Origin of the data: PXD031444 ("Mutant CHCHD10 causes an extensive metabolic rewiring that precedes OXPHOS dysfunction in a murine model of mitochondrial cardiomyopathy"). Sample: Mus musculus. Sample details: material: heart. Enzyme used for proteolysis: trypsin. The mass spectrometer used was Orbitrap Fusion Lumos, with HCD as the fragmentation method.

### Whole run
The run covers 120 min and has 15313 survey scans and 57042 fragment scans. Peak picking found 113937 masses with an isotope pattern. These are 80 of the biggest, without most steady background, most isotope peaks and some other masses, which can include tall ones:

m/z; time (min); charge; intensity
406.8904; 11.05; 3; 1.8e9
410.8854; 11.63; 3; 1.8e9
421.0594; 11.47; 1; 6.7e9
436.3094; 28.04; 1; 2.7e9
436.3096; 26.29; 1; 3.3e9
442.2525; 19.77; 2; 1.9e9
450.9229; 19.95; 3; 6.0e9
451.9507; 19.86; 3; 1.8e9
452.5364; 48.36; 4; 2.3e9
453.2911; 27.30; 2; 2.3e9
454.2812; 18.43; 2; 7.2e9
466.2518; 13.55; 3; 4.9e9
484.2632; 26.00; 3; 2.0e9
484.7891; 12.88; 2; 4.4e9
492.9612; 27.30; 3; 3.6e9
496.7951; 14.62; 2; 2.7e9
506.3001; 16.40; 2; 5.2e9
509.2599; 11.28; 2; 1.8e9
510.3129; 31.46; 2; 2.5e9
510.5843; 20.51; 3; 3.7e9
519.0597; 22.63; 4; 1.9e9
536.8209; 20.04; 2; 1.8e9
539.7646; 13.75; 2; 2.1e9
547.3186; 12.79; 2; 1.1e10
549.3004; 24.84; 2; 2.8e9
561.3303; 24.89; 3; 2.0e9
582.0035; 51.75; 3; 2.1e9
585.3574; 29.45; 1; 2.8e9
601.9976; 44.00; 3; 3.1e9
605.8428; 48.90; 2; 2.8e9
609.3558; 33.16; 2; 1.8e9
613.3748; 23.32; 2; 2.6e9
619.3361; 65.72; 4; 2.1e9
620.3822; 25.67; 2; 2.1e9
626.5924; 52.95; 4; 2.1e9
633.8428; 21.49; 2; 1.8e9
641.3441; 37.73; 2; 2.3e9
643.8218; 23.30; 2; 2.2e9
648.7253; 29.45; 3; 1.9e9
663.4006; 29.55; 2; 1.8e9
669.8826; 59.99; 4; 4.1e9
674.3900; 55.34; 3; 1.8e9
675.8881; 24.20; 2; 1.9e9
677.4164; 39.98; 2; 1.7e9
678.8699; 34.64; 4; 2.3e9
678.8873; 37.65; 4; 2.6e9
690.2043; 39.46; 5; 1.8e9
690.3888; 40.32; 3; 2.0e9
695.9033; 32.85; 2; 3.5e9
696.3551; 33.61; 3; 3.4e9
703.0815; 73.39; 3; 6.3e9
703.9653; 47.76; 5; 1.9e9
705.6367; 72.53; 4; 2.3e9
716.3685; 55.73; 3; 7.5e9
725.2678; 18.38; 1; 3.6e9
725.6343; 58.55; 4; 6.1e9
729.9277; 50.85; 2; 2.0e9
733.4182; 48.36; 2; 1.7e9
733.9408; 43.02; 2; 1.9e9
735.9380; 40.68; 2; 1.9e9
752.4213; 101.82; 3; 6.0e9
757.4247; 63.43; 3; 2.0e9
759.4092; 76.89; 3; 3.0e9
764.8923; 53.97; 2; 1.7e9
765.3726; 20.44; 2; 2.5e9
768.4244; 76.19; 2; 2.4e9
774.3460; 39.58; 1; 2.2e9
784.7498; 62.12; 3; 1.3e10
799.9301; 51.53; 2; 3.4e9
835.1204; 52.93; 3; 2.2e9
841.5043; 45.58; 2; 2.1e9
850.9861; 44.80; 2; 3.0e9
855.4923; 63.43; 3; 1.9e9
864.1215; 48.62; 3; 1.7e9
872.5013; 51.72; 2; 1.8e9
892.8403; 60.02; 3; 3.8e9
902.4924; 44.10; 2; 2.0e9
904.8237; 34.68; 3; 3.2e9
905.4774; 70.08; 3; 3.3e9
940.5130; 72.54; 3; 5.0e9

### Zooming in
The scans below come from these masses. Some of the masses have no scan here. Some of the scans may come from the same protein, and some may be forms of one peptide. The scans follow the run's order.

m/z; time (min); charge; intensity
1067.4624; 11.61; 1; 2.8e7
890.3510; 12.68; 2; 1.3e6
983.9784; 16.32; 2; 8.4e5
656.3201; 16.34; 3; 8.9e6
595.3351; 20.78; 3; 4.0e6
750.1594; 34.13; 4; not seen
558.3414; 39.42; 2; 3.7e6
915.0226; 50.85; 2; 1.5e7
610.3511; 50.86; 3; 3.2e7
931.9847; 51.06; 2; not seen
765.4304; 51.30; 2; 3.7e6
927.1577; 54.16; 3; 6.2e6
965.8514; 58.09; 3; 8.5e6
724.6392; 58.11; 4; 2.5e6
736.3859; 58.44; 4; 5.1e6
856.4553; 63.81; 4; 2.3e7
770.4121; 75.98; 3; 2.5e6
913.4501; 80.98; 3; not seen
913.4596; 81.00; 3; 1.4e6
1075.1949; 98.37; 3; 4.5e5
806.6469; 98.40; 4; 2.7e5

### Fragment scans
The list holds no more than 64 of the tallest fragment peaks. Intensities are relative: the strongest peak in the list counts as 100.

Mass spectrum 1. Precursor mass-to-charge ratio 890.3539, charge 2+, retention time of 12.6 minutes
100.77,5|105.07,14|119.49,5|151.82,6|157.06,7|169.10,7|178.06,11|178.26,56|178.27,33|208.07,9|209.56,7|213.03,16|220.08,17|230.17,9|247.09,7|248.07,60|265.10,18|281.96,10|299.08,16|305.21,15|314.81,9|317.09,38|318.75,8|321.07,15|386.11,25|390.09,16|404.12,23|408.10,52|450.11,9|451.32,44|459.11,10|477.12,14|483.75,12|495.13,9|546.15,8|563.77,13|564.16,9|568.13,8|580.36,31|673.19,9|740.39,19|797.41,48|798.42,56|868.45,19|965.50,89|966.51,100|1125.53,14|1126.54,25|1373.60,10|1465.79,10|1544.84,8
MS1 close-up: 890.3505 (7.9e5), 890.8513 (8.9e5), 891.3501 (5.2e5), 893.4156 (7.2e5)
Match: SC[+57.0215]C[+57.0215]SC[+57.0215]C[+57.0215]PAGC[+57.0215]EK[+304.2071]
Certainty: 0.99
Next best: none
From: Metallothionein-3 (Mt3, P28184)
Marked peaks:
100.77,5 (?)|105.07,14 (?)|119.49,5 (?)|151.82,6 (?)|157.06,7 (?)|169.10,7 (?)|178.06,11 (?)|178.26,56 (?)|178.27,33 (?)|208.07,9 (?)|209.56,7 (?)|213.03,16 (?)|220.08,17 (a2)|230.17,9 (?)|247.09,7 (?)|248.07,60 (b2)|265.10,18 (?)|281.96,10 (?)|299.08,16 (?)|305.21,15 (whole tag)|314.81,9 (?)|317.09,38 (?)|318.75,8 (?)|321.07,15 (?)|386.11,25 (?)|390.09,16 (b3-H2O)|404.12,23 (?)|408.10,52 (b3)|450.11,9 (?)|451.32,44 (y1)|459.11,10 (?)|477.12,14 (b4-H2O)|483.75,12 (?)|495.13,9 (b4)|546.15,8 (?)|563.77,13 (?)|564.16,9 (?)|568.13,8 (C[+57.0215]C[+57.0215]SC[+57.0215] internal)|580.36,31 (y2)|673.19,9 (?)|740.39,19 (y3)|797.41,48 (y4)|798.42,56 (?)|868.45,19 (y5)|965.50,89 (y6)|966.51,100 (y6 iso1)|1125.53,14 (y7)|1126.54,25 (?)|1373.60,10 (?)|1465.79,10 (?)|1544.84,8 (?)

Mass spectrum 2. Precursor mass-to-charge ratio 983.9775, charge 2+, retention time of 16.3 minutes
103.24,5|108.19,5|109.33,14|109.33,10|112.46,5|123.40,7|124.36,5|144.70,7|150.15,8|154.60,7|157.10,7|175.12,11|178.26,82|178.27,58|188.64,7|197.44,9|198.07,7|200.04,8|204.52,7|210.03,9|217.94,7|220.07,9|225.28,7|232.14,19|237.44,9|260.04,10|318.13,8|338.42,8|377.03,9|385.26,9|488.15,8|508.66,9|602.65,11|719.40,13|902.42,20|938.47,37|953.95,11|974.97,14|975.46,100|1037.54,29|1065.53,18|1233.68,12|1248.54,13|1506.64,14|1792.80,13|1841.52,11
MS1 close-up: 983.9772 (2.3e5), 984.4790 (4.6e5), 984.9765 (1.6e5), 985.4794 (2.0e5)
Match: [+304.2071]-REEC[+57.0215]SVPVC[+57.0215]GQEGR
Certainty: 0.90
Next best: none
From: Prothrombin (F2, P19221)
Marked peaks:
103.24,5 (?)|108.19,5 (?)|109.33,14 (?)|109.33,10 (?)|112.46,5 (?)|123.40,7 (?)|124.36,5 (?)|144.70,7 (?)|150.15,8 (?)|154.60,7 (?)|157.10,7 (?)|175.12,11 (y1)|178.26,82 (?)|178.27,58 (?)|188.64,7 (?)|197.44,9 (?)|198.07,7 (?)|200.04,8 (?)|204.52,7 (?)|210.03,9 (?)|217.94,7 (?)|220.07,9 (?)|225.28,7 (?)|232.14,19 (y2)|237.44,9 (?)|260.04,10 (?)|318.13,8 (?)|338.42,8 (?)|377.03,9 (?)|385.26,9 (?)|488.15,8 (?)|508.66,9 (?)|602.65,11 (?)|719.40,13 (b3)|902.42,20 (y8)|938.47,37 (?)|953.95,11 (?)|974.97,14 (p-H2O++)|975.46,100 (p-NH3++)|1037.54,29 (a6)|1065.53,18 (b6)|1233.68,12 (?)|1248.54,13 (y11)|1506.64,14 (y13)|1792.80,13 (?)|1841.52,11 (?)

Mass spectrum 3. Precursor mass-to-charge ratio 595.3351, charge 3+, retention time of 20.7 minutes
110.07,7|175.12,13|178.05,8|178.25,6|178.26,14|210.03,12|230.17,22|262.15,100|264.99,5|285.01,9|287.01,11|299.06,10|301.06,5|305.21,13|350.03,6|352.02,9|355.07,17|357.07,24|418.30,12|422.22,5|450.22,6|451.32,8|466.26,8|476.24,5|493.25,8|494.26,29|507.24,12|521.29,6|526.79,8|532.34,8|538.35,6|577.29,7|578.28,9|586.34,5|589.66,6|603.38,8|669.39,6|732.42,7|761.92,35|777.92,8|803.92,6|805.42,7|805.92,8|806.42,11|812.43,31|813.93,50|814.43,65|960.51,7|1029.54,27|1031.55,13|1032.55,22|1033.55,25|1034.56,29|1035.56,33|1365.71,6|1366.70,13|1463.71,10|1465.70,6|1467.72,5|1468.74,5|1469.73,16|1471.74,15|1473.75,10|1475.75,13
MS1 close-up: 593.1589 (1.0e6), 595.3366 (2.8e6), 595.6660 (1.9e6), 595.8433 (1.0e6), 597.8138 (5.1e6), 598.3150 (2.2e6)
Match: [+304.2071]-LNAENEK[+304.2071]DSR
Certainty: 0.99
Next best: none
From: Autophagy-related protein 16-1 (Atg16l1, Q8C0J2)
Marked peaks:
110.07,7 (?)|175.12,13 (y1)|178.05,8 (?)|178.25,6 (?)|178.26,14 (?)|210.03,12 (?)|230.17,22 (?)|262.15,100 (y2)|264.99,5 (?)|285.01,9 (?)|287.01,11 (?)|299.06,10 (?)|301.06,5 (?)|305.21,13 (whole tag)|350.03,6 (?)|352.02,9 (?)|355.07,17 (?)|357.07,24 (?)|418.30,12 (b1)|422.22,5 (?)|450.22,6 (?)|451.32,8 (?)|466.26,8 (?)|476.24,5 (?)|493.25,8 (?)|494.26,29 (?)|507.24,12 (?)|521.29,6 (?)|526.79,8 (y6++)|532.34,8 (b2)|538.35,6 (?)|577.29,7 (?)|578.28,9 (?)|586.34,5 (?)|589.66,6 (p-NH3+++)|603.38,8 (b3)|669.39,6 (?)|732.42,7 (b4)|761.92,35 (b8++)|777.92,8 (?)|803.92,6 (?)|805.42,7 (?)|805.92,8 (?)|806.42,11 (?)|812.43,31 (?)|813.93,50 (?)|814.43,65 (?)|960.51,7 (?)|1029.54,27 (?)|1031.55,13 (?)|1032.55,22 (?)|1033.55,25 (?)|1034.56,29 (y6-H2O)|1035.56,33 (y6-H2O iso1)|1365.71,6 (?)|1366.70,13 (?)|1463.71,10 (?)|1465.70,6 (?)|1467.72,5 (?)|1468.74,5 (?)|1469.73,16 (?)|1471.74,15 (?)|1473.75,10 (?)|1475.75,13 (?)

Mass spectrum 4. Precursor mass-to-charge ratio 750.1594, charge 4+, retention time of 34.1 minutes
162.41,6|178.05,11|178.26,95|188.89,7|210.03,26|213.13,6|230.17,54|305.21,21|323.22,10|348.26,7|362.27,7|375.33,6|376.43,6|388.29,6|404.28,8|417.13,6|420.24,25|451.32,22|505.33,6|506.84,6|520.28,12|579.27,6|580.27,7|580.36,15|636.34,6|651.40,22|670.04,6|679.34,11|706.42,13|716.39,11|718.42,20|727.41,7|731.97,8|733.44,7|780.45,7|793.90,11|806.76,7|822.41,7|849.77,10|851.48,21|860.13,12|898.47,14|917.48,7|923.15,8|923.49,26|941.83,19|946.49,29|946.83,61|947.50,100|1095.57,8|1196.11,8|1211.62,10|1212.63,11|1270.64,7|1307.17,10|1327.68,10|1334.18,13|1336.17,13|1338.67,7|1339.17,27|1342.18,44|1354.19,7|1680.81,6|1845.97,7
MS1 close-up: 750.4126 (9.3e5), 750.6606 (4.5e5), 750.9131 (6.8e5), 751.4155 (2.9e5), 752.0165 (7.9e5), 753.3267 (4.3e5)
Match: [+304.2071]-DC[+57.0215]VC[+57.0215]K[+304.2071]GEEGAK[+304.2071]AEAEK[+304.2071]
Certainty: 0.99
Next best: none
From: Metallothionein-3 (Mt3, P28184)
Marked peaks:
162.41,6 (?)|178.05,11 (?)|178.26,95 (?)|188.89,7 (?)|210.03,26 (?)|213.13,6 (?)|230.17,54 (?)|305.21,21 (whole tag)|323.22,10 (?)|348.26,7 (?)|362.27,7 (?)|375.33,6 (?)|376.43,6 (?)|388.29,6 (?)|404.28,8 (?)|417.13,6 (?)|420.24,25 (b1)|451.32,22 (y1)|505.33,6 (?)|506.84,6 (?)|520.28,12 (?)|579.27,6 (?)|580.27,7 (b2)|580.36,15 (y2)|636.34,6 (b5++)|651.40,22 (y3)|670.04,6 (?)|679.34,11 (b3)|706.42,13 (y8++)|716.39,11 (b11+++)|718.42,20 (?)|727.41,7 (?)|731.97,8 (?)|733.44,7 (?)|780.45,7 (y4)|793.90,11 (b8++)|806.76,7 (b14+++)|822.41,7 (b9++)|849.77,10 (b15+++)|851.48,21 (y5)|860.13,12 (y15+++)|898.47,14 (?)|917.48,7 (?)|923.15,8 (?)|923.49,26 (?)|941.83,19 (?)|946.49,29 (?)|946.83,61 (?)|947.50,100 (?)|1095.57,8 (?)|1196.11,8 (?)|1211.62,10 (?)|1212.63,11 (?)|1270.64,7 (?)|1307.17,10 (?)|1327.68,10 (?)|1334.18,13 (?)|1336.17,13 (?)|1338.67,7 (?)|1339.17,27 (?)|1342.18,44 (?)|1354.19,7 (?)|1680.81,6 (?)|1845.97,7 (?)

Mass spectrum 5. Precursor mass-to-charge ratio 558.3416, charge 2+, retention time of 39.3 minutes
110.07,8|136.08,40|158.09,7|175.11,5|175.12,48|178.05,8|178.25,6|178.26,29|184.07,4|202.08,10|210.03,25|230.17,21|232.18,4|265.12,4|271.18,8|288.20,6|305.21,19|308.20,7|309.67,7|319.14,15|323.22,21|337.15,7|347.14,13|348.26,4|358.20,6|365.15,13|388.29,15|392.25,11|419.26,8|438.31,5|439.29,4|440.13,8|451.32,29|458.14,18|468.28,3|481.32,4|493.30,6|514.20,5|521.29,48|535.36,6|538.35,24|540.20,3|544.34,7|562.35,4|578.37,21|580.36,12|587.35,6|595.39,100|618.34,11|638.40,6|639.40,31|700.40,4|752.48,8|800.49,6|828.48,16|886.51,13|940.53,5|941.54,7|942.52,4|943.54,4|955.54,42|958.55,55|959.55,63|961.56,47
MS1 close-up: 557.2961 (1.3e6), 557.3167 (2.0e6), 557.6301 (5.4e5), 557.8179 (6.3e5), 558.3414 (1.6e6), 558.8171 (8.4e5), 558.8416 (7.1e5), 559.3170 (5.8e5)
Match: [+304.2071]-SEPPLLR
Certainty: 0.60
Next best: something else (confidence 0.40)
From: Uridine-cytidine kinase-like 1 (Uckl1, Q91YL3), if the peptide is right
Marked peaks:
110.07,8 (?)|136.08,40 (?)|158.09,7 (y1-NH3)|175.11,5 (?)|175.12,48 (y1)|178.05,8 (?)|178.25,6 (?)|178.26,29 (?)|184.07,4 (?)|202.08,10 (?)|210.03,25 (?)|230.17,21 (?)|232.18,4 (?)|265.12,4 (?)|271.18,8 (y2-NH3)|288.20,6 (y2)|305.21,19 (whole tag)|308.20,7 (PPL internal)|309.67,7 (?)|319.14,15 (?)|323.22,21 (?)|337.15,7 (?)|347.14,13 (?)|348.26,4 (?)|358.20,6 (?)|365.15,13 (?)|388.29,15 (?)|392.25,11 (b1)|419.26,8 (?)|438.31,5 (?)|439.29,4 (?)|440.13,8 (?)|451.32,29 (?)|458.14,18 (?)|468.28,3 (?)|481.32,4 (y4-NH3)|493.30,6 (a2)|514.20,5 (?)|521.29,48 (b2)|535.36,6 (?)|538.35,24 (?)|540.20,3 (?)|544.34,7 (?)|562.35,4 (?)|578.37,21 (y5-NH3)|580.36,12 (?)|587.35,6 (?)|595.39,100 (y5)|618.34,11 (b3)|638.40,6 (?)|639.40,31 (?)|700.40,4 (?)|752.48,8 (?)|800.49,6 (a5)|828.48,16 (b5)|886.51,13 (?)|940.53,5 (?)|941.54,7 (?)|942.52,4 (?)|943.54,4 (?)|955.54,42 (?)|958.55,55 (?)|959.55,63 (?)|961.56,47 (?)

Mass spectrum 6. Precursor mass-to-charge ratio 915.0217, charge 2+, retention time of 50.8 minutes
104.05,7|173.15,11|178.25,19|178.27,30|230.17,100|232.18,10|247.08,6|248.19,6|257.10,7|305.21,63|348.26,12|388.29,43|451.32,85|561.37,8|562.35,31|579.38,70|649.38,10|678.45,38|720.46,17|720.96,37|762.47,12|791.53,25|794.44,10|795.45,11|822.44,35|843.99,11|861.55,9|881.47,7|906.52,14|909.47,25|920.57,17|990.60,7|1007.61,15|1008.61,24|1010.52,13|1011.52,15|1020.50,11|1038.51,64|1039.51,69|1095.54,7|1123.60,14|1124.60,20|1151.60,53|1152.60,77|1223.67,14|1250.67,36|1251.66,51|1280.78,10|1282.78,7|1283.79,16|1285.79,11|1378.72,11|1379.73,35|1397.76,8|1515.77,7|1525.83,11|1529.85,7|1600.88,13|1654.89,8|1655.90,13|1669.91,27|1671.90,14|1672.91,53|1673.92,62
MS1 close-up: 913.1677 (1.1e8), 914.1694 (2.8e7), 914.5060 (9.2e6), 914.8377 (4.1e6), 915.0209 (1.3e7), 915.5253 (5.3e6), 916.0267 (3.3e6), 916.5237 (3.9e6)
Match: [+42.0106]-TMDK[+304.2071]SELVQK[+304.2071]
Certainty: 0.99
Next best: none
From: 14-3-3 protein beta/alpha (Ywhab, Q9CQV8)
Marked peaks:
104.05,7 (immonium M)|173.15,11 (?)|178.25,19 (?)|178.27,30 (?)|230.17,100 (?)|232.18,10 (?)|247.08,6 (?)|248.19,6 (?)|257.10,7 (b2-H2O)|305.21,63 (whole tag)|348.26,12 (?)|388.29,43 (?)|451.32,85 (y1)|561.37,8 (y2-H2O)|562.35,31 (y2-NH3)|579.38,70 (y2)|649.38,10 (K[+304.2071]SE internal)|678.45,38 (y3)|720.46,17 (y7++)|720.96,37 (?)|762.47,12 (K[+304.2071]SEL internal)|791.53,25 (y4)|794.44,10 (a4)|795.45,11 (?)|822.44,35 (b4)|843.99,11 (?)|861.55,9 (?)|881.47,7 (?)|906.52,14 (p-NH3++)|909.47,25 (b5)|920.57,17 (y5)|990.60,7 (?)|1007.61,15 (y6)|1008.61,24 (?)|1010.52,13 (a6)|1011.52,15 (a6 iso1)|1020.50,11 (b6-H2O)|1038.51,64 (b6)|1039.51,69 (b6 iso1)|1095.54,7 (?)|1123.60,14 (a7)|1124.60,20 (?)|1151.60,53 (b7)|1152.60,77 (?)|1223.67,14 (?)|1250.67,36 (b8)|1251.66,51 (b8 iso1)|1280.78,10 (?)|1282.78,7 (?)|1283.79,16 (?)|1285.79,11 (?)|1378.72,11 (b9)|1379.73,35 (?)|1397.76,8 (?)|1515.77,7 (?)|1525.83,11 (?)|1529.85,7 (?)|1600.88,13 (?)|1654.89,8 (?)|1655.90,13 (?)|1669.91,27 (?)|1671.90,14 (?)|1672.91,53 (?)|1673.92,62 (?)

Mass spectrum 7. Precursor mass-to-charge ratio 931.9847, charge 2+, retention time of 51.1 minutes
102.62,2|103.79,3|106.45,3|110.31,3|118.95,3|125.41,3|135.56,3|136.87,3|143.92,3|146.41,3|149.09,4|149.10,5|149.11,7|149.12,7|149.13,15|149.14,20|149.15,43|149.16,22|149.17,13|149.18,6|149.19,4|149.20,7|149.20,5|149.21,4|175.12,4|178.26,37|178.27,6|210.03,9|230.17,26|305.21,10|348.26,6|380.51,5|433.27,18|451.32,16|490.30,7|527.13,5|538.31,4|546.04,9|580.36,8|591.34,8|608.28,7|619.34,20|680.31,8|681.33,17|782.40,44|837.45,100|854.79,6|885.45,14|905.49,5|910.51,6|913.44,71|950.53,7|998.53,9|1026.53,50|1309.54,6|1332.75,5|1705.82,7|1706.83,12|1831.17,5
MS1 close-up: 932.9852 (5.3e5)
Match: [+304.2071]-QGEYMIPC[+57.0215]EK[+304.2071]
Certainty: 0.99
Next best: none
From: Cathepsin D (Ctsd, P18242)
Marked peaks:
102.62,2 (?)|103.79,3 (?)|106.45,3 (?)|110.31,3 (?)|118.95,3 (?)|125.41,3 (?)|135.56,3 (?)|136.87,3 (?)|143.92,3 (?)|146.41,3 (?)|149.09,4 (?)|149.10,5 (?)|149.11,7 (?)|149.12,7 (?)|149.13,15 (?)|149.14,20 (?)|149.15,43 (?)|149.16,22 (?)|149.17,13 (?)|149.18,6 (?)|149.19,4 (?)|149.20,7 (?)|149.20,5 (?)|149.21,4 (?)|175.12,4 (?)|178.26,37 (?)|178.27,6 (?)|210.03,9 (?)|230.17,26 (?)|305.21,10 (whole tag)|348.26,6 (?)|380.51,5 (?)|433.27,18 (b1)|451.32,16 (y1)|490.30,7 (b2)|527.13,5 (?)|538.31,4 (?)|546.04,9 (?)|580.36,8 (y2)|591.34,8 (a3)|608.28,7 (?)|619.34,20 (b3)|680.31,8 (?)|681.33,17 (?)|782.40,44 (b4)|837.45,100 (y4)|854.79,6 (?)|885.45,14 (a5)|905.49,5 (?)|910.51,6 (?)|913.44,71 (b5)|950.53,7 (y5)|998.53,9 (a6)|1026.53,50 (b6)|1309.54,6 (?)|1332.75,5 (?)|1705.82,7 (?)|1706.83,12 (?)|1831.17,5 (?)

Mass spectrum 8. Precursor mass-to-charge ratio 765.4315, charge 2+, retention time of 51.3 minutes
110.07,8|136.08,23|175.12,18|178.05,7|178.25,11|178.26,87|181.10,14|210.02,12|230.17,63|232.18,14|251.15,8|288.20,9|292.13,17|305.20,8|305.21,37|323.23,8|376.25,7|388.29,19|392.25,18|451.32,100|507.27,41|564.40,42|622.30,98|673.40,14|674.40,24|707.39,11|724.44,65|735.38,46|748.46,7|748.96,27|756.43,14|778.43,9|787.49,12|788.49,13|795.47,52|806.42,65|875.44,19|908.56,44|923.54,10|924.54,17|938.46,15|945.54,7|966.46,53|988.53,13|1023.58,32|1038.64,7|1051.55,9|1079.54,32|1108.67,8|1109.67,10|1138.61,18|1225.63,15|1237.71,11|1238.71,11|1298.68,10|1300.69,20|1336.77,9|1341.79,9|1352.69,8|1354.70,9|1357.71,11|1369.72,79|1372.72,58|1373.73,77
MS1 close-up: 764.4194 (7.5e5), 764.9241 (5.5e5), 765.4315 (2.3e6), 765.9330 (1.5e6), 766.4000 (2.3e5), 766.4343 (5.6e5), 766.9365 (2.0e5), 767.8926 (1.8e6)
Match: [+304.2071]-SDDLAC[+57.0215]LK[+304.2071]
Certainty: 0.99
Next best: none
From: NAD-dependent protein lipoamidase sirtuin-4, mitochondrial (Sirt4, Q8R216)
Marked peaks:
110.07,8 (?)|136.08,23 (?)|175.12,18 (?)|178.05,7 (?)|178.25,11 (?)|178.26,87 (?)|181.10,14 (?)|210.02,12 (?)|230.17,63 (?)|232.18,14 (?)|251.15,8 (?)|288.20,9 (?)|292.13,17 (?)|305.20,8 (?)|305.21,37 (whole tag)|323.23,8 (?)|376.25,7 (?)|388.29,19 (?)|392.25,18 (b1)|451.32,100 (y1)|507.27,41 (b2)|564.40,42 (y2)|622.30,98 (b3)|673.40,14 (?)|674.40,24 (?)|707.39,11 (a4)|724.44,65 (y3)|735.38,46 (b4)|748.46,7 (?)|748.96,27 (?)|756.43,14 (p-H2O++)|778.43,9 (a5)|787.49,12 (?)|788.49,13 (?)|795.47,52 (y4)|806.42,65 (b5)|875.44,19 (?)|908.56,44 (y5)|923.54,10 (?)|924.54,17 (?)|938.46,15 (a6)|945.54,7 (?)|966.46,53 (b6)|988.53,13 (?)|1023.58,32 (y6)|1038.64,7 (?)|1051.55,9 (a7)|1079.54,32 (b7)|1108.67,8 (?)|1109.67,10 (?)|1138.61,18 (y7)|1225.63,15 (?)|1237.71,11 (?)|1238.71,11 (?)|1298.68,10 (?)|1300.69,20 (?)|1336.77,9 (?)|1341.79,9 (?)|1352.69,8 (?)|1354.70,9 (?)|1357.71,11 (?)|1369.72,79 (?)|1372.72,58 (?)|1373.73,77 (?)

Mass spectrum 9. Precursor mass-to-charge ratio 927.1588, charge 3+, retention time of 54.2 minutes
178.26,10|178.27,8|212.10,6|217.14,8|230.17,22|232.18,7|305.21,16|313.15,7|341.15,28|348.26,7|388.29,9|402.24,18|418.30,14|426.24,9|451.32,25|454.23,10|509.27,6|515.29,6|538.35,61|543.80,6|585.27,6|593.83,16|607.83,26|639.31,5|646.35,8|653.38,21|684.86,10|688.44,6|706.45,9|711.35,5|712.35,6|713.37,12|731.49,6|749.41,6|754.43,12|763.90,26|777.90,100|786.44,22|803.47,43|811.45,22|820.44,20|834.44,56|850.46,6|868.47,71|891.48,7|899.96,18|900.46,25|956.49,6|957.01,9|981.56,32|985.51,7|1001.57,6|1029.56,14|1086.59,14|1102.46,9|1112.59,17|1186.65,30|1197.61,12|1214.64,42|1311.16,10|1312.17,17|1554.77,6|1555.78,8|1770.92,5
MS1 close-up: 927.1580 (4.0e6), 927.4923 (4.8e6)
Match: [+304.2071]-LNRDPEGQPGGELMLGGTDSK[+304.2071]
Certainty: 0.99
Next best: none
From: Cathepsin D (Ctsd, P18242)
Marked peaks:
178.26,10 (?)|178.27,8 (?)|212.10,6 (PGG internal)|217.14,8 (?)|230.17,22 (?)|232.18,7 (?)|305.21,16 (whole tag)|313.15,7 (?)|341.15,28 (PGGE internal)|348.26,7 (?)|388.29,9 (?)|402.24,18 (b4++)|418.30,14 (b1)|426.24,9 (?)|451.32,25 (y1)|454.23,10 (PGGEL internal)|509.27,6 (?)|515.29,6 (b6++)|538.35,61 (y2)|543.80,6 (b7++)|585.27,6 (PGGELM internal)|593.83,16 (?)|607.83,26 (b8++)|639.31,5 (?)|646.35,8 (?)|653.38,21 (y3)|684.86,10 (b10++)|688.44,6 (b3)|706.45,9 (?)|711.35,5 (?)|712.35,6 (?)|713.37,12 (b11++)|731.49,6 (?)|749.41,6 (?)|754.43,12 (y4)|763.90,26 (?)|777.90,100 (b12++)|786.44,22 (b4-NH3)|803.47,43 (b4)|811.45,22 (y5)|820.44,20 (?)|834.44,56 (b13++)|850.46,6 (y6-H2O)|868.47,71 (y6)|891.48,7 (?)|899.96,18 (b14++)|900.46,25 (b14++ iso1)|956.49,6 (?)|957.01,9 (?)|981.56,32 (y7)|985.51,7 (?)|1001.57,6 (a6)|1029.56,14 (b6)|1086.59,14 (b7)|1102.46,9 (?)|1112.59,17 (y8)|1186.65,30 (a8)|1197.61,12 (b8-NH3)|1214.64,42 (b8)|1311.16,10 (?)|1312.17,17 (?)|1554.77,6 (b12)|1555.78,8 (b12 iso1)|1770.92,5 (?)

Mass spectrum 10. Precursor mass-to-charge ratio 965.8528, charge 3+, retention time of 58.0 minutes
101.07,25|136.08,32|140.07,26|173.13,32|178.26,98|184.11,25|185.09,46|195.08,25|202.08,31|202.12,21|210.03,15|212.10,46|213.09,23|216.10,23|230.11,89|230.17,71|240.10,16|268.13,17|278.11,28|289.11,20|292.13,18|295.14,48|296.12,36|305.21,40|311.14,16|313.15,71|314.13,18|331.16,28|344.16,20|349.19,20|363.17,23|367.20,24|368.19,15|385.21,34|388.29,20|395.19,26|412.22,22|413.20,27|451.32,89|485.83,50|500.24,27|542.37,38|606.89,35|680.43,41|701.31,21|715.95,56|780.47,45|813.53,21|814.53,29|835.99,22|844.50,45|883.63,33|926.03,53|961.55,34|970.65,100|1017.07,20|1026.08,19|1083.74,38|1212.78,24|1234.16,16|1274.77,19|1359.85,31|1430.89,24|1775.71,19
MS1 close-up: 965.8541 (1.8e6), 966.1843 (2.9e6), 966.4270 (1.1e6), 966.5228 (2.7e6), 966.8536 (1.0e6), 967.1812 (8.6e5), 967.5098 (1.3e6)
Match: QTTVSNSQQAYQEAFEISK[+304.2071]K[+304.2071]
Certainty: 0.99
Next best: none
From: 14-3-3 protein beta/alpha (Ywhab, Q9CQV8)
Marked peaks:
101.07,25 (a1)|136.08,32 (immonium Y)|140.07,26 (?)|173.13,32 (?)|178.26,98 (?)|184.11,25 (?)|185.09,46 (?)|195.08,25 (?)|202.08,31 (SN internal)|202.12,21 (a2)|210.03,15 (?)|212.10,46 (b2-H2O)|213.09,23 (b2-NH3)|216.10,23 (SQ internal)|230.11,89 (b2)|230.17,71 (?)|240.10,16 (?)|268.13,17 (?)|278.11,28 (?)|289.11,20 (SNS internal)|292.13,18 (YQ internal)|295.14,48 (?)|296.12,36 (?)|305.21,40 (whole tag)|311.14,16 (?)|313.15,71 (b3-H2O)|314.13,18 (b3-NH3)|331.16,28 (b3)|344.16,20 (SQQ internal)|349.19,20 (?)|363.17,23 (QAY internal)|367.20,24 (?)|368.19,15 (?)|385.21,34 (?)|388.29,20 (?)|395.19,26 (?)|412.22,22 (b4-H2O)|413.20,27 (b4-NH3)|451.32,89 (y1)|485.83,50 (y3++)|500.24,27 (b5-NH3)|542.37,38 (y4++)|606.89,35 (y5++)|680.43,41 (y6++)|701.31,21 (b7-NH3)|715.95,56 (y7++)|780.47,45 (y8++)|813.53,21 (?)|814.53,29 (?)|835.99,22 (y9-NH3++)|844.50,45 (y9++)|883.63,33 (y2)|926.03,53 (y10++)|961.55,34 (y11++)|970.65,100 (y3)|1017.07,20 (y12-NH3++)|1026.08,19 (?)|1083.74,38 (y4)|1212.78,24 (y5)|1234.16,16 (?)|1274.77,19 (?)|1359.85,31 (y6)|1430.89,24 (y7)|1775.71,19 (?)

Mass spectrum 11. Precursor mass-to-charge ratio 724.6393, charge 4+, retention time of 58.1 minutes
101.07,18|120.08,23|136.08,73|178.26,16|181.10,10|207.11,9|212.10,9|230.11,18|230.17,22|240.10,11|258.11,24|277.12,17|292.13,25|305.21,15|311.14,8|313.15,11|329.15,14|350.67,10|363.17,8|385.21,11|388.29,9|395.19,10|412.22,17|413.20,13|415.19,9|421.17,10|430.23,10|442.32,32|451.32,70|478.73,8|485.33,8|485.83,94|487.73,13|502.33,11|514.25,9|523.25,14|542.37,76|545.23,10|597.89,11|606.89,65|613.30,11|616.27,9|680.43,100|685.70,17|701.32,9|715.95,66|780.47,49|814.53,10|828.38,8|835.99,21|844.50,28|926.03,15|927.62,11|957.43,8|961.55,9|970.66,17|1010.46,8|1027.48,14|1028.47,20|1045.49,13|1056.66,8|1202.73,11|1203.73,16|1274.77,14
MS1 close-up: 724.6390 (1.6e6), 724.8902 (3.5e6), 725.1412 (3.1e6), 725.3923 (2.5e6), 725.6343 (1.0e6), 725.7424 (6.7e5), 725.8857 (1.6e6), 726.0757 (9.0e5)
The same neutral mass as scan 10, at another charge and at about the same time. The peaks in common include scan 10's y4++, y5++, y6++, y7++, y8++, y9++, y10++ and y11++.
Match: QTTVSNSQQAYQEAFEISK[+304.2071]K[+304.2071]
Certainty: 0.99
Next best: none
From: 14-3-3 protein beta/alpha (Ywhab, Q9CQV8)
Marked peaks:
101.07,18 (a1)|120.08,23 (immonium F)|136.08,73 (immonium Y)|178.26,16 (?)|181.10,10 (?)|207.11,9 (?)|212.10,9 (b2-H2O)|230.11,18 (b2)|230.17,22 (?)|240.10,11 (QE-H2O internal)|258.11,24 (QE internal)|277.12,17 (FE internal)|292.13,25 (YQ internal)|305.21,15 (whole tag)|311.14,8 (QEA-H2O internal)|313.15,11 (b3-H2O)|329.15,14 (QEA internal)|350.67,10 (?)|363.17,8 (QAY internal)|385.21,11 (?)|388.29,9 (?)|395.19,10 (?)|412.22,17 (b4-H2O)|413.20,13 (b4-NH3)|415.19,9 (SQQA internal)|421.17,10 (YQE internal)|430.23,10 (b4)|442.32,32 (y2++)|451.32,70 (y1)|478.73,8 (?)|485.33,8 (?)|485.83,94 (y3++)|487.73,13 (?)|502.33,11 (?)|514.25,9 (?)|523.25,14 (?)|542.37,76 (y4++)|545.23,10 (?)|597.89,11 (y5-H2O++)|606.89,65 (y5++)|613.30,11 (b6-H2O)|616.27,9 (?)|680.43,100 (y6++)|685.70,17 (?)|701.32,9 (b7-NH3)|715.95,66 (y7++)|780.47,49 (y8++)|814.53,10 (?)|828.38,8 (b8-H2O)|835.99,21 (y9-NH3++)|844.50,28 (y9++)|926.03,15 (y10++)|927.62,11 (?)|957.43,8 (b9-NH3)|961.55,9 (y11++)|970.66,17 (y3)|1010.46,8 (?)|1027.48,14 (b10-H2O)|1028.47,20 (b10-NH3)|1045.49,13 (b10)|1056.66,8 (?)|1202.73,11 (?)|1203.73,16 (?)|1274.77,14 (?)

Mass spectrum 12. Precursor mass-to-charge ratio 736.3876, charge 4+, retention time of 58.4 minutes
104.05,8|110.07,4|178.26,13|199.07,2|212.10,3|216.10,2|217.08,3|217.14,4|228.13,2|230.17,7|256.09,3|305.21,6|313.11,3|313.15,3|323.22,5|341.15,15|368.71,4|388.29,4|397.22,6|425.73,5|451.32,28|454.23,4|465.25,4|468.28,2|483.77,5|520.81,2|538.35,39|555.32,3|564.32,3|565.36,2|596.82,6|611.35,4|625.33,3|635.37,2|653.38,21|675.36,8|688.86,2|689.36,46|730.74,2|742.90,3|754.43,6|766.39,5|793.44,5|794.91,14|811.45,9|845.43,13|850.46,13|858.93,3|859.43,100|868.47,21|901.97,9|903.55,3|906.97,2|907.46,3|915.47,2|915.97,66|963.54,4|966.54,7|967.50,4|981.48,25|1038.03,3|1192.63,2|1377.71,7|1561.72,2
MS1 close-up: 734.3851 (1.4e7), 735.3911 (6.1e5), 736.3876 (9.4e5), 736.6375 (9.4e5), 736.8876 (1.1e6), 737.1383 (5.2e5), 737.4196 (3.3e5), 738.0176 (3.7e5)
Compared with scan 9, the neutral mass is about 163.07 Da heavier. Shared peaks include scan 9's y1, y2, y3, y4, y5 and y6. Shifted by that mass, divided by the ion's charge: that scan's b4 to 966.54 (b5 here), b4++ to 483.77 (b5++ here), b6 to 1192.63 (b7 here), b6++ to 596.82 (b7++ here), b7++ to 625.33 (b8++ here).
Match: [+304.2071]-YLNRDPEGQPGGELMLGGTDSK[+304.2071]
Certainty: 0.99
Next best: none
From: Cathepsin D (Ctsd, P18242)
Marked peaks:
104.05,8 (immonium M)|110.07,4 (?)|178.26,13 (?)|199.07,2 (TD-H2O internal)|212.10,3 (PGG internal)|216.10,2 (GGT internal)|217.08,3 (TD internal)|217.14,4 (?)|228.13,2 (LN internal)|230.17,7 (?)|256.09,3 (?)|305.21,6 (whole tag)|313.11,3 (?)|313.15,3 (?)|323.22,5 (?)|341.15,15 (PGGE internal)|368.71,4 (y4-H2O++)|388.29,4 (?)|397.22,6 (y5-H2O++)|425.73,5 (y6-H2O++)|451.32,28 (y1)|454.23,4 (PGGEL internal)|465.25,4 (?)|468.28,2 (b1)|483.77,5 (b5++)|520.81,2 (?)|538.35,39 (y2)|555.32,3 (?)|564.32,3 (?)|565.36,2 (?)|596.82,6 (b7++)|611.35,4 (?)|625.33,3 (b8++)|635.37,2 (y3-H2O)|653.38,21 (y3)|675.36,8 (?)|688.86,2 (?)|689.36,46 (b9++)|730.74,2 (?)|742.90,3 (?)|754.43,6 (y4)|766.39,5 (b11++)|793.44,5 (y5-H2O)|794.91,14 (b12++)|811.45,9 (y5)|845.43,13 (?)|850.46,13 (y6-H2O)|858.93,3 (?)|859.43,100 (b13++)|868.47,21 (y6)|901.97,9 (?)|903.55,3 (?)|906.97,2 (b14-H2O++)|907.46,3 (b14-NH3++)|915.47,2 (?)|915.97,66 (b14++)|963.54,4 (y7-H2O)|966.54,7 (b5)|967.50,4 (?)|981.48,25 (b15++)|1038.03,3 (b16++)|1192.63,2 (b7)|1377.71,7 (b9)|1561.72,2 (?)

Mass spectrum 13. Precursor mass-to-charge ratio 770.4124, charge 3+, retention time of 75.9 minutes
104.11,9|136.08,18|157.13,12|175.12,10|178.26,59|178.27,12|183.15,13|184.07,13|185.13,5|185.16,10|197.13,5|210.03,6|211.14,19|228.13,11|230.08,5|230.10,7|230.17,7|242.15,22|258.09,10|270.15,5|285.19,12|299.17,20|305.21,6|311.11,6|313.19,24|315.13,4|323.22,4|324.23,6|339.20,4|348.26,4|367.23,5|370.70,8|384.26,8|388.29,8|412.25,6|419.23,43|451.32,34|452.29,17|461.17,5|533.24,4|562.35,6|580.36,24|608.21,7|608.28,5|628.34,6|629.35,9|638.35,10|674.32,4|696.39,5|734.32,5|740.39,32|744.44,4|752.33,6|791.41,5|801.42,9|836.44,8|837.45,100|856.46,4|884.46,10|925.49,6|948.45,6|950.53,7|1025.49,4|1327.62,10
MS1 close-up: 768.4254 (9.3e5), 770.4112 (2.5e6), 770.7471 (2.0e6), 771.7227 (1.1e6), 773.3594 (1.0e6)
Compared with scan 7, this peptide measures about 446.26 Da heavier. Shared peaks include scan 7's y1, y2, y4 and y5.
Match: AIGAVPLIQGEYM[+15.9949]IPC[+57.0215]EK[+304.2071]
Certainty: 0.80
Next best: AIGAVP[+15.9949]LIQGEYMIPC[+57.0215]EK[+304.2071] (confidence 0.15)
The peaks do not settle the modification site.
From: Cathepsin D (Ctsd, P18242)
Marked peaks, assuming the first:
104.11,9 (?)|136.08,18 (immonium Y)|157.13,12 (a2)|175.12,10 (?)|178.26,59 (?)|178.27,12 (?)|183.15,13 (PL-CO internal)|184.07,13 (?)|185.13,5 (b2)|185.16,10 (?)|197.13,5 (VP internal)|210.03,6 (?)|211.14,19 (PL internal)|228.13,11 (GAV internal)|230.08,5 (?)|230.10,7 (PC[+57.0215]-CO internal)|230.17,7 (?)|242.15,22 (b3)|258.09,10 (PC[+57.0215] internal)|270.15,5 (?)|285.19,12 (a4)|299.17,20 (IQG internal)|305.21,6 (whole tag)|311.11,6 (YM[+15.9949] internal)|313.19,24 (b4)|315.13,4 (QGE internal)|323.22,4 (?)|324.23,6 (PLI internal)|339.20,4 (?)|348.26,4 (?)|367.23,5 (?)|370.70,8 (y3++)|384.26,8 (a5)|388.29,8 (?)|412.25,6 (b5)|419.23,43 (y4++)|451.32,34 (y1)|452.29,17 (PLIQ internal)|461.17,5 (?)|533.24,4 (?)|562.35,6 (y2-H2O)|580.36,24 (y2)|608.21,7 (?)|608.28,5 (?)|628.34,6 (?)|629.35,9 (?)|638.35,10 (PLIQGE internal)|674.32,4 (?)|696.39,5 (?)|734.32,5 (?)|740.39,32 (y3)|744.44,4 (?)|752.33,6 (?)|791.41,5 (?)|801.42,9 (?)|836.44,8 (?)|837.45,100 (y4)|856.46,4 (?)|884.46,10 (?)|925.49,6 (?)|948.45,6 (?)|950.53,7 (y5)|1025.49,4 (?)|1327.62,10 (?)

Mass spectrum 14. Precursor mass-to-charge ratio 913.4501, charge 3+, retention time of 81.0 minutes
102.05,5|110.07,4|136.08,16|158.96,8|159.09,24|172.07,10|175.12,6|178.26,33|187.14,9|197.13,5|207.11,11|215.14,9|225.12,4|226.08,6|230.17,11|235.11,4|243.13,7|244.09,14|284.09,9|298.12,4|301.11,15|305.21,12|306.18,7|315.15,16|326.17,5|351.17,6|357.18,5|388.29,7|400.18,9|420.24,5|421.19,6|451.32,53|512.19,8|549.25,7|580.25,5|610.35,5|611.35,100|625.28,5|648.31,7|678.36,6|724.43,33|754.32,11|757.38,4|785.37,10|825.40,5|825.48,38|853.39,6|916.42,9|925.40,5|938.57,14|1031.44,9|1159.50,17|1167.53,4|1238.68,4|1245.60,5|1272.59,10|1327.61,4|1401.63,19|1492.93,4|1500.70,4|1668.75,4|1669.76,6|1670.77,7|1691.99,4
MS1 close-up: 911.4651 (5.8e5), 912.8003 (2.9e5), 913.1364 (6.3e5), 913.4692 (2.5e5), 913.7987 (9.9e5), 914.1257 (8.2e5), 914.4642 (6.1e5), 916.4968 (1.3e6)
Match: AYWQVHMDQLEVGNELTLC[+57.0215]K[+304.2071]
Certainty: 0.90
Next best: none
From: Cathepsin D (Ctsd, P18242)
Marked peaks:
102.05,5 (immonium E)|110.07,4 (immonium H)|136.08,16 (immonium Y)|158.96,8 (?)|159.09,24 (immonium W)|172.07,10 (GN internal)|175.12,6 (?)|178.26,33 (?)|187.14,9 (LT-CO internal)|197.13,5 (LT-H2O internal)|207.11,11 (a2)|215.14,9 (LT internal)|225.12,4 (LE-H2O internal)|226.08,6 (?)|230.17,11 (?)|235.11,4 (b2)|243.13,7 (LE internal)|244.09,14 (DQ internal)|284.09,9 (?)|298.12,4 (?)|301.11,15 (GNE internal)|305.21,12 (whole tag)|306.18,7 (y2++)|315.15,16 (WQ internal)|326.17,5 (?)|351.17,6 (?)|357.18,5 (DQL internal)|388.29,7 (?)|400.18,9 (EVGN internal)|420.24,5 (?)|421.19,6 (b3)|451.32,53 (y1)|512.19,8 (HMDQ internal)|549.25,7 (b4)|580.25,5 (b9++)|610.35,5 (?)|611.35,100 (y2)|625.28,5 (?)|648.31,7 (b5)|678.36,6 (?)|724.43,33 (y3)|754.32,11 (?)|757.38,4 (a6)|785.37,10 (b6)|825.40,5 (?)|825.48,38 (y4)|853.39,6 (?)|916.42,9 (b7)|925.40,5 (?)|938.57,14 (y5)|1031.44,9 (b8)|1159.50,17 (b9)|1167.53,4 (?)|1238.68,4 (y8)|1245.60,5 (?)|1272.59,10 (b10)|1327.61,4 (?)|1401.63,19 (b11)|1492.93,4 (?)|1500.70,4 (b12)|1668.75,4 (?)|1669.76,6 (?)|1670.77,7 (?)|1691.99,4 (?)

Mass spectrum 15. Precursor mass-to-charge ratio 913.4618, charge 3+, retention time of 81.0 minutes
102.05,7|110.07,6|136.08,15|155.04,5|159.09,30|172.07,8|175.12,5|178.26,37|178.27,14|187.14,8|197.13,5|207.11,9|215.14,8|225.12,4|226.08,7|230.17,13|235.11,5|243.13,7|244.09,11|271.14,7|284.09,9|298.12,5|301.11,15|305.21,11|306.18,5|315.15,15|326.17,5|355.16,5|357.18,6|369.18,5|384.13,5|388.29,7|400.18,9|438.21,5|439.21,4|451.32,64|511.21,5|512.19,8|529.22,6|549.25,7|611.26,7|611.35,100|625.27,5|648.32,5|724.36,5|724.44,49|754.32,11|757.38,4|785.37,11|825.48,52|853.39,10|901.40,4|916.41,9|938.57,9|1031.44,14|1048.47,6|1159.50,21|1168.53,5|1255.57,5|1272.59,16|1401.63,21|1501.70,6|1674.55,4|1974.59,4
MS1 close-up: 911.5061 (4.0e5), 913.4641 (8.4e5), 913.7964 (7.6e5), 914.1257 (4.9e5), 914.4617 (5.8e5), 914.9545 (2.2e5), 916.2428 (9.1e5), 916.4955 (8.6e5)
The same precursor as scan 14 and at about the same time. Shared peaks include that scan's b10, b11, y1, y2, y2++, y3, y4 and y5.
Match: AYWQVHMDQLEVGNELTLC[+57.0215]K[+304.2071]
Certainty: 0.99
Next best: none
From: Cathepsin D (Ctsd, P18242)
Marked peaks:
102.05,7 (immonium E)|110.07,6 (immonium H)|136.08,15 (immonium Y)|155.04,5 (?)|159.09,30 (immonium W)|172.07,8 (GN internal)|175.12,5 (?)|178.26,37 (?)|178.27,14 (?)|187.14,8 (LT-CO internal)|197.13,5 (LT-H2O internal)|207.11,9 (a2)|215.14,8 (LT internal)|225.12,4 (LE-H2O internal)|226.08,7 (?)|230.17,13 (?)|235.11,5 (b2)|243.13,7 (LE internal)|244.09,11 (DQ internal)|271.14,7 (VGN internal)|284.09,9 (?)|298.12,5 (?)|301.11,15 (GNE internal)|305.21,11 (whole tag)|306.18,5 (y2++)|315.15,15 (WQ internal)|326.17,5 (?)|355.16,5 (?)|357.18,6 (DQL internal)|369.18,5 (?)|384.13,5 (HMD internal)|388.29,7 (?)|400.18,9 (EVGN internal)|438.21,5 (?)|439.21,4 (?)|451.32,64 (y1)|511.21,5 (?)|512.19,8 (HMDQ internal)|529.22,6 (?)|549.25,7 (b4)|611.26,7 (?)|611.35,100 (y2)|625.27,5 (?)|648.32,5 (b5)|724.36,5 (?)|724.44,49 (y3)|754.32,11 (?)|757.38,4 (a6)|785.37,11 (b6)|825.48,52 (y4)|853.39,10 (?)|901.40,4 (?)|916.41,9 (b7)|938.57,9 (y5)|1031.44,14 (b8)|1048.47,6 (?)|1159.50,21 (b9)|1168.53,5 (?)|1255.57,5 (b10-NH3)|1272.59,16 (b10)|1401.63,21 (b11)|1501.70,6 (?)|1674.55,4 (?)|1974.59,4 (?)

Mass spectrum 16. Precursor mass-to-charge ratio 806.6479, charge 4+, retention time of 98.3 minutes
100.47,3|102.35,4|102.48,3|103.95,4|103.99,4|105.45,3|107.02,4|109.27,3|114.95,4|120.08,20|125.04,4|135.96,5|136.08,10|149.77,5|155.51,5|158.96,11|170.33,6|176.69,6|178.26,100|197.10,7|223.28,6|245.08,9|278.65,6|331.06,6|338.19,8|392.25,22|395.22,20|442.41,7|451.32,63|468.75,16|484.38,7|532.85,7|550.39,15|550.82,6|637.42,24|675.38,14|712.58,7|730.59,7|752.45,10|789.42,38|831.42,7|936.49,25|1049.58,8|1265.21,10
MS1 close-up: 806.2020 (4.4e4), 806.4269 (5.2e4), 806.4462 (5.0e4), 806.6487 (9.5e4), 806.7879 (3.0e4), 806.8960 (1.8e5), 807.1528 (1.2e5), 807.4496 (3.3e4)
Match: [+304.2071]-SPWNFLGDELYEQSDEEQDSVK[+304.2071]
Certainty: 0.90
Next best: none
From: Putative lipid scramblase CLPTM1 (Clptm1, Q8VBZ3)
Marked peaks:
100.47,3 (?)|102.35,4 (?)|102.48,3 (?)|103.95,4 (?)|103.99,4 (?)|105.45,3 (?)|107.02,4 (?)|109.27,3 (?)|114.95,4 (?)|120.08,20 (immonium F)|125.04,4 (?)|135.96,5 (?)|136.08,10 (immonium Y)|149.77,5 (?)|155.51,5 (?)|158.96,11 (?)|170.33,6 (?)|176.69,6 (?)|178.26,100 (?)|197.10,7 (?)|223.28,6 (?)|245.08,9 (DE internal)|278.65,6 (?)|331.06,6 (?)|338.19,8 (?)|392.25,22 (b1)|395.22,20 (?)|442.41,7 (?)|451.32,63 (y1)|468.75,16 (?)|484.38,7 (?)|532.85,7 (?)|550.39,15 (y2)|550.82,6 (?)|637.42,24 (y3)|675.38,14 (b3)|712.58,7 (?)|730.59,7 (?)|752.45,10 (y4)|789.42,38 (b4)|831.42,7 (?)|936.49,25 (b5)|1049.58,8 (b6)|1265.21,10 (?)

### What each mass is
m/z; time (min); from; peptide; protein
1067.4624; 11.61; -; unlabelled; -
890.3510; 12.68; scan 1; SC[+57.0215]C[+57.0215]SC[+57.0215]C[+57.0215]PAGC[+57.0215]EK[+304.2071]; Mt3
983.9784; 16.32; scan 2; [+304.2071]-REEC[+57.0215]SVPVC[+57.0215]GQEGR; F2
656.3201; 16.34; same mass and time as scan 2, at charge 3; [+304.2071]-REEC[+57.0215]SVPVC[+57.0215]GQEGR; F2
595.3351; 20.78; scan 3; [+304.2071]-LNAENEK[+304.2071]DSR; Atg16l1
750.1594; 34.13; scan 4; [+304.2071]-DC[+57.0215]VC[+57.0215]K[+304.2071]GEEGAK[+304.2071]AEAEK[+304.2071]; Mt3
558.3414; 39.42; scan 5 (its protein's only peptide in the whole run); [+304.2071]-SEPPLLR (uncertain); Uckl1, if the peptide is right (rests on one peptide)
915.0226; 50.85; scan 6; [+42.0106]-TMDK[+304.2071]SELVQK[+304.2071]; Ywhab
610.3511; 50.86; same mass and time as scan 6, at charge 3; [+42.0106]-TMDK[+304.2071]SELVQK[+304.2071]; Ywhab
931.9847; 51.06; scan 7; [+304.2071]-QGEYMIPC[+57.0215]EK[+304.2071]; Ctsd
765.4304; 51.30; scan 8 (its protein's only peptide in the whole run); [+304.2071]-SDDLAC[+57.0215]LK[+304.2071]; Sirt4 (rests on one peptide)
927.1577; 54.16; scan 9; [+304.2071]-LNRDPEGQPGGELMLGGTDSK[+304.2071]; Ctsd
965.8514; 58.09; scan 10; QTTVSNSQQAYQEAFEISK[+304.2071]K[+304.2071]; Ywhab
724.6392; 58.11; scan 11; QTTVSNSQQAYQEAFEISK[+304.2071]K[+304.2071]; Ywhab
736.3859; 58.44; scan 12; [+304.2071]-YLNRDPEGQPGGELMLGGTDSK[+304.2071]; Ctsd
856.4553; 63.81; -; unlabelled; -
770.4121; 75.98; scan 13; AIGAVPLIQGEYM[+15.9949]IPC[+57.0215]EK[+304.2071] (site uncertain); Ctsd
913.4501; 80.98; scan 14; AYWQVHMDQLEVGNELTLC[+57.0215]K[+304.2071]; Ctsd
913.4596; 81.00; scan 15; AYWQVHMDQLEVGNELTLC[+57.0215]K[+304.2071]; Ctsd
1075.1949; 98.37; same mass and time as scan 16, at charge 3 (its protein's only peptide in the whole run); [+304.2071]-SPWNFLGDELYEQSDEEQDSVK[+304.2071]; Clptm1 (rests on one peptide)
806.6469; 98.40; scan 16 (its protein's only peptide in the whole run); [+304.2071]-SPWNFLGDELYEQSDEEQDSVK[+304.2071]; Clptm1 (rests on one peptide)

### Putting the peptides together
- Scans 1 and 4: 2 peptides of Metallothionein-3 (Mt3, P28184). These scans cover residues 33-44 and 48-63 of its 68 residues.
- Scans 6, 10 and 11: 2 peptides of 14-3-3 protein beta/alpha (Ywhab, Q9CQV8). These scans cover residues 2-11 and 141-160 of its 246 residues.
- Scans 7, 9, 12, 13, 14 and 15: 5 peptides of Cathepsin D (Ctsd, P18242). These scans cover residues 230-251, 266-285 and 312-329 of its 410 residues.